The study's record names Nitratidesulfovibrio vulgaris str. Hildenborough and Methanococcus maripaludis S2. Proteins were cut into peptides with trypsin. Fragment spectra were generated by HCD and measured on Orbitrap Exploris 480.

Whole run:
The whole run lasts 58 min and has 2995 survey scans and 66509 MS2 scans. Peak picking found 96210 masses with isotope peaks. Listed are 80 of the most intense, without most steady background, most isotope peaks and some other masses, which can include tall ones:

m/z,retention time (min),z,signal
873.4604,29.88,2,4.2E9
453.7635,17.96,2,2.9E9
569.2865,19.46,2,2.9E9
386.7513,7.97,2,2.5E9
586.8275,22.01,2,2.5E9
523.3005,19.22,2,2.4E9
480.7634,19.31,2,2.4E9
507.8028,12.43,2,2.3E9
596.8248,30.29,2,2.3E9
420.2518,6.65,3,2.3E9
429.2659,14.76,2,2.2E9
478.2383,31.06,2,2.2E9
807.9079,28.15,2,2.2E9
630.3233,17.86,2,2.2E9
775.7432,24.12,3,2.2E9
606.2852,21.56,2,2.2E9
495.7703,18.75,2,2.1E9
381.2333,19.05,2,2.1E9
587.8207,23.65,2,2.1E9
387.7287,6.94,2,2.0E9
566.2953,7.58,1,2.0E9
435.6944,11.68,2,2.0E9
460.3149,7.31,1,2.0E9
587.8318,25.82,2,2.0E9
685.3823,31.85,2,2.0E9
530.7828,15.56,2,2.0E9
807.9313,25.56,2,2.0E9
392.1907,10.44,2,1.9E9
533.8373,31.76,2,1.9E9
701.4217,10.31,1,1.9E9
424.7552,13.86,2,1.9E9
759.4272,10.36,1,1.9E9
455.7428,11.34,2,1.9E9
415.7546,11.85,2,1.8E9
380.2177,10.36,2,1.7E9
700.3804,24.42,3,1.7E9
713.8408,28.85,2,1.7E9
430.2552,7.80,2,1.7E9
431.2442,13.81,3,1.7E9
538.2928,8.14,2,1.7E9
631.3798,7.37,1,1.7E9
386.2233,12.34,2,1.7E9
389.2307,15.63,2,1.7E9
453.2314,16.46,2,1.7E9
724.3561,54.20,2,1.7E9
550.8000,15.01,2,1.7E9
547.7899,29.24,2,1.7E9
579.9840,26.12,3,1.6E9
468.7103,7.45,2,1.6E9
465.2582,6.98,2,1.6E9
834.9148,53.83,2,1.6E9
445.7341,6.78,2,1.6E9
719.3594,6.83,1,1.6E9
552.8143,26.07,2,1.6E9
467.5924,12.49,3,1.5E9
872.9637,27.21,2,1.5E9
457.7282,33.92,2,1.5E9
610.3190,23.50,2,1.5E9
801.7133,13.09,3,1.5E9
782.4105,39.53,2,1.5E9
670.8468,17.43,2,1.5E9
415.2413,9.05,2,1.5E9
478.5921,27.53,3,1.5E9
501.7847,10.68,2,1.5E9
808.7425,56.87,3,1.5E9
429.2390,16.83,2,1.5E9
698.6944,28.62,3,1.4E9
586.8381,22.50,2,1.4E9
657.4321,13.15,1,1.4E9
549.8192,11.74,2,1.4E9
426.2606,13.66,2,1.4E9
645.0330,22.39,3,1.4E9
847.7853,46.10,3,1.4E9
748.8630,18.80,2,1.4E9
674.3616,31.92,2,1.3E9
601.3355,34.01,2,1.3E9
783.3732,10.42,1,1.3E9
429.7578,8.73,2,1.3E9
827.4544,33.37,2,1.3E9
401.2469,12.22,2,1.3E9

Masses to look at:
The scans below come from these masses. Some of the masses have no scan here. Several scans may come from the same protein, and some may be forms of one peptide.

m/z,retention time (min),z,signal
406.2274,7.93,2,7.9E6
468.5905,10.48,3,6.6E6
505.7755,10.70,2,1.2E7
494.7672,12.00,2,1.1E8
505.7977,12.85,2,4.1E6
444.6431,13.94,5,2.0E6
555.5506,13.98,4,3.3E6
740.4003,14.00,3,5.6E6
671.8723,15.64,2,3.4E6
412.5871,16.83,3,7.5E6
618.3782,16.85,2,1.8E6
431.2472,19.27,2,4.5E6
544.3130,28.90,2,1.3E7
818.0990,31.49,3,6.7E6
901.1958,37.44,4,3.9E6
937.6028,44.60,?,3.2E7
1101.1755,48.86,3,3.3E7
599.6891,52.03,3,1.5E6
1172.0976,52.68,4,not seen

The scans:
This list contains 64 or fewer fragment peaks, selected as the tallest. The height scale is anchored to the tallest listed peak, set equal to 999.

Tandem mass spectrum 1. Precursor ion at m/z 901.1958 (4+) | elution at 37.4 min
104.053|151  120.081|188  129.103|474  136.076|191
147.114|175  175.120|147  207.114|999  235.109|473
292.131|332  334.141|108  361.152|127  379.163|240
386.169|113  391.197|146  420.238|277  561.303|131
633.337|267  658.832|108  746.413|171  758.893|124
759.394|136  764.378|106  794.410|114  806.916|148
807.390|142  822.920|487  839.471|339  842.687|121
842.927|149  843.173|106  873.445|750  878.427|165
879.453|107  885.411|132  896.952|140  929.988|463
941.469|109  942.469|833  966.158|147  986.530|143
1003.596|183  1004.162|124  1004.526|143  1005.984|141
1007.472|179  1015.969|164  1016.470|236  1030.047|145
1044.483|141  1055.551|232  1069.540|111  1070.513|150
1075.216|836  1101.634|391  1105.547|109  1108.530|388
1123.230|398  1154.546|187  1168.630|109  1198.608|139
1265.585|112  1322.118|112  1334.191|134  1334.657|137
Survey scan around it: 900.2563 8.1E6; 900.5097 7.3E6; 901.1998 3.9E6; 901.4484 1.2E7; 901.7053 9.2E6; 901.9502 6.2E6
Proposed peptide: unknown

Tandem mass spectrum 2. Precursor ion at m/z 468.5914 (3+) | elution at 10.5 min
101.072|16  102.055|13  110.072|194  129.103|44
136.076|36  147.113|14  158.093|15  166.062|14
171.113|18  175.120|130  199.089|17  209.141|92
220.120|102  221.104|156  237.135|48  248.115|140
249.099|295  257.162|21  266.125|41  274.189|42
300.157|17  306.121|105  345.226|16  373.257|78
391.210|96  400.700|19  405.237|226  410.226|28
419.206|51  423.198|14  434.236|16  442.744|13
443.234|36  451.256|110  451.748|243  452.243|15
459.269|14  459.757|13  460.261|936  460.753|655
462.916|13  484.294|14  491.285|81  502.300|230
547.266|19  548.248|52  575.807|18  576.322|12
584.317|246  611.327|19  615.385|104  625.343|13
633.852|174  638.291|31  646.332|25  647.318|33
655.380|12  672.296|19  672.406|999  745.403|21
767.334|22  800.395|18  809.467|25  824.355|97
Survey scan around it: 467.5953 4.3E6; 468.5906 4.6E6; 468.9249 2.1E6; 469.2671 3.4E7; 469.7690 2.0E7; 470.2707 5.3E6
Proposed peptide: HVADTLRHEGLR, confident
Annotated peaks:
- 584.317: y10++
- 110.072: immonium H
- 633.852: y11++
- 175.120: y1
- 209.141: a2
- 491.285: y8++
- 237.135: b2
- 611.327: y5
- 575.807: y10-NH3++
- 345.226: y3
- 158.093: y1-NH3
- 423.198: b4
- 102.055: immonium E
- 462.916: p-NH3+++
- 625.343: y11-NH3++
Likely interfering peptide: QHGIEVVR/2 at m/z 469.27, with b2 266.125, y2 274.189, y3 373.257, y4 502.300, y5 615.385, y6 672.406, y7 809.467

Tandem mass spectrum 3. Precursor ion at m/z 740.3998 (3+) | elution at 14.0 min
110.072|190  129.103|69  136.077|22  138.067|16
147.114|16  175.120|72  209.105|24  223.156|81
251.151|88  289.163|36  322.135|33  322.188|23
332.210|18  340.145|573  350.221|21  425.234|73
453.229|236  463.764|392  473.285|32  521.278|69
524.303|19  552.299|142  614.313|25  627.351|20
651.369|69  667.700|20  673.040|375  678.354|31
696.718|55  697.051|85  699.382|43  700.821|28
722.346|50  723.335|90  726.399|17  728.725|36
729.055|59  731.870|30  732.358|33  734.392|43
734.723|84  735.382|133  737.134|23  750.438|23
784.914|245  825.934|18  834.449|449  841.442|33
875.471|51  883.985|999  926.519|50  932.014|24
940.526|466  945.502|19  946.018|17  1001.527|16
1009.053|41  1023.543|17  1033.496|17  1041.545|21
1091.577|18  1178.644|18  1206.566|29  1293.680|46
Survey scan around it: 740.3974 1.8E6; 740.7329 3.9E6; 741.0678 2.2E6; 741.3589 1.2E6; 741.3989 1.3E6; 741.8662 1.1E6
Proposed peptide: MAHIVVVNKADDARPEQVAR, confident
Annotated peaks:
- 883.985: y16++
- 340.145: b3
- 940.526: y17++
- 834.449: y15++
- 463.764: y8++
- 673.040: y18+++
- 784.914: y14++
- 453.229: b4
- 110.072: immonium H
- 552.299: b5
- 735.382: y13++
- 251.151: int(HI)
- 697.051: y19+++ 13C
- 734.723: p-NH3+++
- 223.156: int(HI-CO)
- 425.234: a4
- 175.120: y1
- 521.278: y9++
- 651.369: b6
- 696.718: y19+++
- 875.471: y16-NH3++
- 926.519: y8
- 1293.680: b12
- 734.392: p-H2O+++
- 699.382: y6
- 1009.053: y18++
- 322.135: b3-H2O
- 473.285: y4
- 678.354: y12++
- 614.313: y11++
- 209.105: int(AH)
- 932.014: y17-NH3++
- 750.438: b7
- 322.188: int(AHI)
- 1041.545: y9
- 350.221: int(HIV)
- 627.351: y17+++
- 524.303: a5
- 825.934: y15-NH3++
- 1178.644: b11
- 1023.543: y9-H2O

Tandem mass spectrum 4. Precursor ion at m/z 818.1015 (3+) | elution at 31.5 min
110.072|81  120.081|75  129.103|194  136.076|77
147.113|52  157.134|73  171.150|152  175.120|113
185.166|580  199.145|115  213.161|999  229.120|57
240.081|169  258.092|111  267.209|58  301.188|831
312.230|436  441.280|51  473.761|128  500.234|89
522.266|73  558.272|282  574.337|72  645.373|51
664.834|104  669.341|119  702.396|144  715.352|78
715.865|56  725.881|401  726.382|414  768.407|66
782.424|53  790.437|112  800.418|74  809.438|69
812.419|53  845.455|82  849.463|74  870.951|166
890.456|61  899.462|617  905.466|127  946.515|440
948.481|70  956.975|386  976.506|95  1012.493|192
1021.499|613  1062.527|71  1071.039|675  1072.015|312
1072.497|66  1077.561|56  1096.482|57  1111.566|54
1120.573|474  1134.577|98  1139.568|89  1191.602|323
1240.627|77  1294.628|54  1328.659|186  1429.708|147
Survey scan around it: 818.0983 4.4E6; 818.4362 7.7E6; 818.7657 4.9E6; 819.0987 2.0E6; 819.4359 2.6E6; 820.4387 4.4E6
Proposed peptide: VLVVEDGPTLTHGGMPFGAASVAAR, confident
Annotated peaks:
- 213.161: b2
- 1071.039: y22++
- 899.462: y19++
- 1021.499: y21++
- 185.166: a2
- 1120.573: y23++
- 946.515: y10
- 312.230: b3
- 956.975: y20++
- 1191.602: y13
- 1012.493: y21-H2O++
- 1328.659: y14
- 870.951: y18++
- 171.150: int(VV-CO)
- 1429.708: y15
- 702.396: y8
- 473.761: y10++
- 199.145: int(VV)
- 175.120: y1
- 664.834: y14++
- 1134.577: y12
- 110.072: immonium H
- 715.352: y15++
- 120.081: immonium F
- 849.463: y9
- 574.337: y6
- 1062.527: y22-NH3++
- 809.438: b8
- 890.456: y19-H2O++
- 229.120: int(VE)
- 1077.561: y11
- 1111.566: y23-H2O++
- 812.419: p-NH3+++
- 645.373: y7

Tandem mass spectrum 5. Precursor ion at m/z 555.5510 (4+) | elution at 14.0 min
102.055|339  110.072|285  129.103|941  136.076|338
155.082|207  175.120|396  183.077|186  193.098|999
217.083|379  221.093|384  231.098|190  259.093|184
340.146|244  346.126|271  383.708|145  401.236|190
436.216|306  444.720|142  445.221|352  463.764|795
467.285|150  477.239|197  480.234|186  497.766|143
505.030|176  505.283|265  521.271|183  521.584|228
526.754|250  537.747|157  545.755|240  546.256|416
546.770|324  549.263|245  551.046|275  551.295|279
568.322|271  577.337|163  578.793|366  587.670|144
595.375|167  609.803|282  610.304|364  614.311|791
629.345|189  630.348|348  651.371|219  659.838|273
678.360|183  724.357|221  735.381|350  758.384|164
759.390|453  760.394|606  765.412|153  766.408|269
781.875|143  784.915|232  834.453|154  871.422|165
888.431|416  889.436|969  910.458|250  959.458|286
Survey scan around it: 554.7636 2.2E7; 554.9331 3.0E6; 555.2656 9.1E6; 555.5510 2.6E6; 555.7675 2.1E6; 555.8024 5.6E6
The same neutral mass as scan 3, in a different charge state and at about the same time. Recurring here: that scan's b6, y1, y8++, y11++, y12++, y13++, y14++ and y15++.
Proposed peptide: MAHIVVVNKADDARPEQVAR, confident
Annotated peaks:
- 463.764: y8++
- 614.311: y11++
- 175.120: y1
- 578.793: y10++
- 735.381: y13++
- 102.055: immonium E
- 110.072: immonium H
- 551.295: p-NH3++++
- 551.046: p-H2O++++
- 505.283: y18++++ 13C
- 340.146: b3
- 784.915: y14++
- 651.371: b6
- 678.360: y12++
- 505.030: y18++++
- 834.453: y15++

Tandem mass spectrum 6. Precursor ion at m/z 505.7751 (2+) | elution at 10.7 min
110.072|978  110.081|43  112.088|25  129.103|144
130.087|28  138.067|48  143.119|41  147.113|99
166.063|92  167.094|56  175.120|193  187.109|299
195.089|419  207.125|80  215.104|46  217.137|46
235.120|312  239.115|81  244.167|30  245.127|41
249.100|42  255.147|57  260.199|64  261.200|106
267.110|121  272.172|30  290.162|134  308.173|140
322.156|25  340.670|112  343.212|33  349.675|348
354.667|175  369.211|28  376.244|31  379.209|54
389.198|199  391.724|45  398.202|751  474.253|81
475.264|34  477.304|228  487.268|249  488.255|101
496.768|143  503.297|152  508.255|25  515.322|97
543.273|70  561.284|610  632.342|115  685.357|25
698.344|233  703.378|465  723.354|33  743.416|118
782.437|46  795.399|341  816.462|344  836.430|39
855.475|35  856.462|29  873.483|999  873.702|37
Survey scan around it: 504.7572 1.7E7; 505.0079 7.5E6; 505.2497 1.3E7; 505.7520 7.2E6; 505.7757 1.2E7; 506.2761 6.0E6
Proposed peptide: HGIAEGTGLR, confident
Annotated peaks:
- 873.483: y9
- 110.072: immonium H
- 703.378: y7
- 195.089: b2
- 816.462: y8
- 175.120: y1
- 503.297: y5
- 496.768: p-H2O++
- 308.173: b3
- 290.162: b3-H2O
- 632.342: y6
- 167.094: a2
- 379.209: b4
- 836.430: b9
- 855.475: y9-H2O
- 856.462: y9-NH3
- 508.255: b5
- 112.088: immonium R-NH3
Likely interfering peptide: DVPHSMAPR/2 at m/z 505.25, with b2 215.104, y2 272.172, y3 343.212, y4 474.253, y5 561.284, y6 698.344, y7 795.399

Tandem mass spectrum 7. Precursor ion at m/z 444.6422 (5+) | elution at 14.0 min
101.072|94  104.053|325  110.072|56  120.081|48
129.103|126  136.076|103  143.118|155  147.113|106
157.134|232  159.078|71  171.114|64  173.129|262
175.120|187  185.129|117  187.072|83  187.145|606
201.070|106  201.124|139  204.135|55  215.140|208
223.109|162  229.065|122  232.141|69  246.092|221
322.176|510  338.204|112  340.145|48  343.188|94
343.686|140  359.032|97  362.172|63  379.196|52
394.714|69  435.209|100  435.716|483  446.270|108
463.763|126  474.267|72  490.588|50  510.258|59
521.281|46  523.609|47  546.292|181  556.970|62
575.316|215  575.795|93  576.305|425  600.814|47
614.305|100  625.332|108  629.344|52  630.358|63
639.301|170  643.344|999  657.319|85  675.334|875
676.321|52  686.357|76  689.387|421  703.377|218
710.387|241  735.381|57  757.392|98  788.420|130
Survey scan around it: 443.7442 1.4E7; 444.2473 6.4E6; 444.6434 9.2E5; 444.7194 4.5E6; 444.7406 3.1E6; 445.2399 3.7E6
Same neutral mass as scan 5, in a different charge state and at about the same time. The peaks in common include that scan's b3, y1, y8++, y11++ and y13++.
Proposed peptide: MAHIVVVNKADDARPEQVAR, probable
Annotated peaks:
- 104.053: immonium M
- 175.120: y1
- 463.763: y8++
- 614.305: y11++
- 101.072: immonium Q
- 735.381: y13++
- 110.072: immonium H
- 490.588: y13+++
- 340.145: b3
- 523.609: y14+++
- 521.281: y9++

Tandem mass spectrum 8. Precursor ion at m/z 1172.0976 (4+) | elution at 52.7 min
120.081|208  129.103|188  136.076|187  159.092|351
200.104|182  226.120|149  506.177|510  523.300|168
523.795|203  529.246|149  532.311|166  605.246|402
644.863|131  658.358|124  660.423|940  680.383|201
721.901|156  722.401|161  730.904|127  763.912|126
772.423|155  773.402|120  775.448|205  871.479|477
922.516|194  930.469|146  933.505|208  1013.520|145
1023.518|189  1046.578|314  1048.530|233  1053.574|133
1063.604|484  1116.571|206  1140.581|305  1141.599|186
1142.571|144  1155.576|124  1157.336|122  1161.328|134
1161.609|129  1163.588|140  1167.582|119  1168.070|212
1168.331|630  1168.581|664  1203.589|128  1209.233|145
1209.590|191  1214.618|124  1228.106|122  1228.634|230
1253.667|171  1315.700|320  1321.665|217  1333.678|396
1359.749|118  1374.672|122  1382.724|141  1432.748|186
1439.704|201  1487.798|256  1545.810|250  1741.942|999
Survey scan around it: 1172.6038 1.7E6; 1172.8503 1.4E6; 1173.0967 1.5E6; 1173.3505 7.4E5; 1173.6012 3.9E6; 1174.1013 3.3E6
Proposed peptide: unidentified

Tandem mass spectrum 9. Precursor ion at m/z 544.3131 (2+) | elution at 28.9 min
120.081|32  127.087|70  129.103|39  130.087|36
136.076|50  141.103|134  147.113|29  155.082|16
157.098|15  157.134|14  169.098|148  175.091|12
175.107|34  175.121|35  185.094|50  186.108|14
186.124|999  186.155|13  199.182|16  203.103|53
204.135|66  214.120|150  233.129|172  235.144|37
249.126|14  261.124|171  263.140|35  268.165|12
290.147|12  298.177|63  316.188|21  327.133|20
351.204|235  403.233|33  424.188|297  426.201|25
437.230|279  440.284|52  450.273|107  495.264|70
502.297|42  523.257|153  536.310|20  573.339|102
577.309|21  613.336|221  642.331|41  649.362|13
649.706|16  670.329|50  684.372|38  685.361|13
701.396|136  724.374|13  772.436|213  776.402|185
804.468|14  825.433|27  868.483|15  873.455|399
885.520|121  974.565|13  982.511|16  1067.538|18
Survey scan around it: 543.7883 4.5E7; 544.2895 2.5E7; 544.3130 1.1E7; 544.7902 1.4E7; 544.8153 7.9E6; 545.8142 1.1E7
Proposed peptide: TTLAQAVLDR, confident
Annotated peaks:
- 351.204: y6++
- 772.436: y7
- 701.396: y6
- 885.520: y8
- 573.339: y5
- 298.177: b3-H2O
- 203.103: b2
- 185.094: b2-H2O
- 502.297: y4
- 684.372: y6-NH3
- 175.121: y1
- 175.107: a2
- 403.233: y3
- 316.188: b3
- 868.483: y8-NH3
- 290.147: y2

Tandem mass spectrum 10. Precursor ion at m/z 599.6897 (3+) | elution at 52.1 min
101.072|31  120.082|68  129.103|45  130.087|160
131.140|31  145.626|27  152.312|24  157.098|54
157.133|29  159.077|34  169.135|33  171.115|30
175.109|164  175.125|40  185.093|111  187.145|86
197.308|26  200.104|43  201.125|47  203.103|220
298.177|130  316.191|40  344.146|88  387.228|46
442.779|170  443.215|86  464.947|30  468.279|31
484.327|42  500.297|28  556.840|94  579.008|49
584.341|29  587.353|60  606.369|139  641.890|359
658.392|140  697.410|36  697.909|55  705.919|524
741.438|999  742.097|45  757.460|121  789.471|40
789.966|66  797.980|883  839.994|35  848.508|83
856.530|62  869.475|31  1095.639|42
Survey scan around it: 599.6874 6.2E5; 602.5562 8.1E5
Against scan 9, this peptide measures about 709.44 Da heavier. The peaks in common include scan 9's b2 and b3. Shifted by that mass, divided by the ion's charge: that scan's y6++ to 705.919 (y12++ here).
Proposed peptide: TTLAQAVLDRIMPLVR, confident
Annotated peaks:
- 741.438: y13++
- 797.980: y14++
- 705.919: y12++
- 641.890: y11++
- 203.103: b2
- 442.779: y7++
- 175.109: a2
- 606.369: y10++
- 298.177: b3-H2O
- 185.093: b2-H2O
- 556.840: y9++
- 848.508: y15++
- 789.966: y14-NH3++ 13C
- 697.909: y12-NH3++ 13C
- 387.228: b4
- 200.104: int(AQ)
- 484.327: y4
- 1095.639: y9-NH3
- 316.191: b3
- 789.471: y14-NH3++
- 697.410: y12-NH3++
- 839.994: y15-NH3++
- 101.072: immonium Q
- 171.115: int(AV)
- 500.297: y8++

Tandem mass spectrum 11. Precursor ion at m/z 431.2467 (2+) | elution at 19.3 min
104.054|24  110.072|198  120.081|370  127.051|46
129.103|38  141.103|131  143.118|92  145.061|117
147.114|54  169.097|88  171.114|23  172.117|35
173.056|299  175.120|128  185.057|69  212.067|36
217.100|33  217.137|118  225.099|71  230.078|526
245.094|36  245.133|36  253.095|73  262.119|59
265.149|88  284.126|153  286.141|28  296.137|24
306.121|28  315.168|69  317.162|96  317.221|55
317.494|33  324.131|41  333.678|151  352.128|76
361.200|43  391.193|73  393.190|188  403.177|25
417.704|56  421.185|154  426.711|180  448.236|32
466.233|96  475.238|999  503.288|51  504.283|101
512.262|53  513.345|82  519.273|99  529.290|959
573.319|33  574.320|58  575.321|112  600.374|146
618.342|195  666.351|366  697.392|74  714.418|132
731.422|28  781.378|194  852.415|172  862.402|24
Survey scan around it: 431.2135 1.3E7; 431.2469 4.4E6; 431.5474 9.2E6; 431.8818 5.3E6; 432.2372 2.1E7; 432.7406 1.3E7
Proposed peptide: FNSPVGIK, probable
Annotated peaks:
- 120.081: immonium F
- 600.374: y6
- 714.418: y7
- 513.345: y5
- 697.392: y7-NH3
- 262.119: b2
- 317.221: y3
- 147.114: y1
- 129.103: y1-H2O
- 245.094: b2-NH3
Likely interfering peptide: DGGLPADHPAWR/3 at m/z 431.21, with b2 173.056, y1 175.120, b3 230.078, y2 361.200, y4 529.290, y5 666.351, y6 781.378, y7 852.415

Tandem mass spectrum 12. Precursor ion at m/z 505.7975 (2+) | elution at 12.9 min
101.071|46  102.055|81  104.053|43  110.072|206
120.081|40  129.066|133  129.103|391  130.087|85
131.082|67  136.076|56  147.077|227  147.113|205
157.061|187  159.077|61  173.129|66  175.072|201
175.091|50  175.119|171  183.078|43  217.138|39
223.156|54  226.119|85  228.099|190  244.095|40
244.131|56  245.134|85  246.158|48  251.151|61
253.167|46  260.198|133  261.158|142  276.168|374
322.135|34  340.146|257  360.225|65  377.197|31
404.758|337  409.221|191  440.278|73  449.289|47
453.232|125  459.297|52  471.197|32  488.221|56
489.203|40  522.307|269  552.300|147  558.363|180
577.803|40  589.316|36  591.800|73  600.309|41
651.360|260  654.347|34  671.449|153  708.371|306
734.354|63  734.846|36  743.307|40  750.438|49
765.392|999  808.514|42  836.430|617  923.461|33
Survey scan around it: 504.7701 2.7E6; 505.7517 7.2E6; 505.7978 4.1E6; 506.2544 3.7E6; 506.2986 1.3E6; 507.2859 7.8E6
Compared with scan 3, the neutral mass is about 1208.60 Da lighter. The peaks in common include that scan's b3, b4, b5, b6 and b7. Moved by the same mass, divided by the ion's charge: that scan's y18++ to 404.758 (y7++ here).
Proposed peptide: MAHIVVVNK, confident
Annotated peaks:
- 129.103: y1-H2O
- 404.758: y7++
- 651.360: b6
- 340.146: b3
- 110.072: immonium H
- 147.113: y1
- 558.363: y5
- 671.449: y6
- 552.300: b5
- 261.158: y2
- 453.232: b4
- 130.087: y1-NH3
- 440.278: y8++
- 360.225: y3
- 244.131: y2-NH3
- 459.297: y4
- 175.091: a2
- 750.438: b7
- 449.289: int(HIVV)
- 104.053: immonium M
- 808.514: y7
- 322.135: b3-H2O
Likely interfering peptide: SSAGGELYAR/2 at m/z 505.75, with b2 175.072, y1 175.119, y2 246.158, y3 409.221, y4 522.307, y6 708.371, y7 765.392, y8 836.430, y9 923.461

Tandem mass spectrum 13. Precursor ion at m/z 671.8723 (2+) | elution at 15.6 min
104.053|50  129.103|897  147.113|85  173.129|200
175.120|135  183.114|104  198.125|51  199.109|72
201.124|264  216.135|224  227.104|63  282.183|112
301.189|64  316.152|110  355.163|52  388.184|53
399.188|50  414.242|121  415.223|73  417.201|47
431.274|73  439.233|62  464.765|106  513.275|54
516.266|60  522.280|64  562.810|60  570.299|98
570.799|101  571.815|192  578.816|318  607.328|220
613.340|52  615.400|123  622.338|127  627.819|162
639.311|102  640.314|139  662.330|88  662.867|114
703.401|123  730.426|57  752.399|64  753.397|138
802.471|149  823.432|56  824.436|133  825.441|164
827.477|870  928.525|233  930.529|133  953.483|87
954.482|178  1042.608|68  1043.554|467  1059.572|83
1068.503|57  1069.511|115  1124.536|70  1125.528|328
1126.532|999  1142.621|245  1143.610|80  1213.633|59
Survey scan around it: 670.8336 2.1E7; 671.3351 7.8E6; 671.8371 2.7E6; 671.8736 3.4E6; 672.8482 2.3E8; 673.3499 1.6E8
Proposed peptide: VTVDTPDAIAGKR, confident
Annotated peaks:
- 827.477: y8
- 1043.554: y10
- 201.124: b2
- 1142.621: y11
- 928.525: y9
- 173.129: a2
- 571.815: y11++
- 175.120: y1
- 622.338: y12++
- 615.400: y6
- 414.242: y8++
- 662.867: p-H2O++
- 282.183: b3-H2O
- 316.152: int(TVD)
- 464.765: y9++
- 183.114: b2-H2O
- 415.223: b4
- 431.274: y4
- 522.280: y10++
- 516.266: b5
- 562.810: y11-H2O++
- 730.426: y7
- 513.275: y10-H2O++
- 417.201: int(TVDT)
Likely interfering peptide: SKGDEALAEYTR/2 at m/z 670.33, with b2 216.135, b4 388.184, y3 439.233, y5 639.311, y6 752.399, y7 823.432

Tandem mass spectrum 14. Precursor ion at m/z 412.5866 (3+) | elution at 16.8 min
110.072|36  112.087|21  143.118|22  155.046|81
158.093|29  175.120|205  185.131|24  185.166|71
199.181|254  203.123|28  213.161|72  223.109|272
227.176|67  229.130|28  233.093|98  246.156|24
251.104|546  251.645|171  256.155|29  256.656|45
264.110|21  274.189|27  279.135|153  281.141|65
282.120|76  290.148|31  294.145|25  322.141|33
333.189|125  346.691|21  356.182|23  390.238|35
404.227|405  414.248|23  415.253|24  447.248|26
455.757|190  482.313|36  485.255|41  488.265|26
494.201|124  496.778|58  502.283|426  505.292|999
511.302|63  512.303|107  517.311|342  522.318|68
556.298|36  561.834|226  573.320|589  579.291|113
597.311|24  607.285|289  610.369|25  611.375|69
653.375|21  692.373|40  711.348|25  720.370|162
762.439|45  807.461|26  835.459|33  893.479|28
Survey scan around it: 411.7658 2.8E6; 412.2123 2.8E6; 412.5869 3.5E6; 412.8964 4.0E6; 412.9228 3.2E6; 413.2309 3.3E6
Proposed peptide: LIVMTRPHLR, confident
Annotated peaks:
- 505.292: y8++
- 199.181: a2
- 561.834: y9++
- 175.120: y1
- 455.757: y7++
- 522.318: y4
- 227.176: b2
- 496.778: y8-NH3++
- 762.439: y6-NH3
- 110.072: immonium H
- 390.238: y6++
- 158.093: y1-NH3
- 893.479: y7-NH3
- 488.265: int(VMTR)
- 447.248: y7-NH3++
- 112.087: immonium R-NH3
Likely interfering peptide: GSHPDIIIASAR/3 at m/z 412.90, with y2 246.156, b3 282.120, y3 333.189, y4 404.227, b5 494.201, y5 517.311, b6 607.285, b7 720.370

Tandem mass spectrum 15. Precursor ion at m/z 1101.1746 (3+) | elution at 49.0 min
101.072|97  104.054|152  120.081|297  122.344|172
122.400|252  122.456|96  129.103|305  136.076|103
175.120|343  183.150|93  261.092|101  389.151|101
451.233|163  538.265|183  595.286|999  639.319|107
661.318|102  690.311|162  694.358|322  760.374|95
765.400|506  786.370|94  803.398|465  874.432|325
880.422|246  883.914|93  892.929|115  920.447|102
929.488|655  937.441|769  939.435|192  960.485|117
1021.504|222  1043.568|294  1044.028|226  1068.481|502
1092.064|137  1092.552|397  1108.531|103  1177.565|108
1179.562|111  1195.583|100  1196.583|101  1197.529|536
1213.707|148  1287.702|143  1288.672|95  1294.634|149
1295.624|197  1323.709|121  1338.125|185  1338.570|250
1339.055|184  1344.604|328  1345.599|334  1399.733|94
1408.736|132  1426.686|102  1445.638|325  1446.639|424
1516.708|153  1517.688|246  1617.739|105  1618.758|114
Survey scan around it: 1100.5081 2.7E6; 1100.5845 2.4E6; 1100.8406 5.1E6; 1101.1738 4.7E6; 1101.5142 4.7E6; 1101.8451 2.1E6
Proposed peptide: not identified
Part of the spectrum fits: KNMMNAIAFSSVMEQTATFEMGDAVGSFER/3 at m/z 1100.50, with y1 175.120, y3 451.233, y4 538.265, y5 595.286, b6 690.311, b8 874.432, y9 937.441, y10 1068.481, b10 1108.531, y11 1197.529, b12 1294.634, y13 1445.638

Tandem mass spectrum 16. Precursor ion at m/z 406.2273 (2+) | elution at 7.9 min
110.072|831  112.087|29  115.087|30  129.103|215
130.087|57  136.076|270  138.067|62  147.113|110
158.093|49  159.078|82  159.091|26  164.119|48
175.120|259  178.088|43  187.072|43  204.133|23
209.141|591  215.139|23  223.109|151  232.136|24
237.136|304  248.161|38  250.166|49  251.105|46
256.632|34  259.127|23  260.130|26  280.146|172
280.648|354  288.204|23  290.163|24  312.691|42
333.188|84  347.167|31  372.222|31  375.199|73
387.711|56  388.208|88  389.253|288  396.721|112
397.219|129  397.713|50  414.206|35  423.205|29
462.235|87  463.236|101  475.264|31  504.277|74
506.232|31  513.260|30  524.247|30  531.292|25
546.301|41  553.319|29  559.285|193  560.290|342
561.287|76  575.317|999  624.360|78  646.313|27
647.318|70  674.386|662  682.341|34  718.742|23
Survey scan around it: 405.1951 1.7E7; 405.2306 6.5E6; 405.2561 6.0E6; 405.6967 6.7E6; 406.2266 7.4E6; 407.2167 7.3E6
Against scan 2, this peptide measures about 592.31 Da lighter. Shared peaks include scan 2's b2, b4 and y1.
Proposed peptide: HVADTLR, confident
Annotated peaks:
- 575.317: y5
- 110.072: immonium H
- 674.386: y6
- 209.141: a2
- 237.136: b2
- 389.253: y3
- 175.120: y1
- 397.219: p-H2O++
- 159.078: int(AD-CO)
- 504.277: y4
- 397.713: p-NH3++
- 158.093: y1-NH3
- 187.072: int(AD)
- 372.222: y3-NH3
- 524.247: b5
- 423.205: b4
- 112.087: immonium R-NH3
- 290.163: b3-H2O
- 215.139: int(TL)
- 288.204: y2

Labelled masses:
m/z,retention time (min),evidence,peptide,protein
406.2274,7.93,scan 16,HVADTLR,GTPase (Q72FZ5)
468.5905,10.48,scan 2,HVADTLRHEGLR,GTPase (Q72FZ5)
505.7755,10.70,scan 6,HGIAEGTGLR,GTPase (Q72FZ5)
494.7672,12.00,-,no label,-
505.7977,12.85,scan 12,MAHIVVVNK,GTPase (Q72FZ5)
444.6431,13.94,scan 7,MAHIVVVNKADDARPEQVAR,GTPase (Q72FZ5)
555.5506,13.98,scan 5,MAHIVVVNKADDARPEQVAR,GTPase (Q72FZ5)
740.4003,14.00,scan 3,MAHIVVVNKADDARPEQVAR,GTPase (Q72FZ5)
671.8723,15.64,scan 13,VTVDTPDAIAGKR,GTPase (Q72FZ5)
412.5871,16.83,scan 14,LIVMTRPHLR,GTPase (Q72FZ5)
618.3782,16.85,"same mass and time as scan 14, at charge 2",LIVMTRPHLR,GTPase (Q72FZ5)
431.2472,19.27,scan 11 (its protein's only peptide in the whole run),FNSPVGIK,Uncharacterized protein (Q6M175) (rests on one peptide)
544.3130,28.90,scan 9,TTLAQAVLDR,GTPase (Q72FZ5)
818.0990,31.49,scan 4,VLVVEDGPTLTHGGMPFGAASVAAR,GTPase (Q72FZ5)
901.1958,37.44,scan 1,no label,-
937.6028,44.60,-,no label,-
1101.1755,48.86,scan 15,no label,-
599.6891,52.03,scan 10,TTLAQAVLDRIMPLVR,GTPase (Q72FZ5)
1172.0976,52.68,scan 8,no label,-

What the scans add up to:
- Scans 2, 3, 4, 5, 6, 7, 9, 10, 12, 13, 14 and 16: 10 peptides of GTPase (DVU_0068, Q72FZ5, Nitratidesulfovibrio vulgaris). These scans cover residues 169-180, 291-310, 331-368, 436-445 and 482-507 of its 511 residues.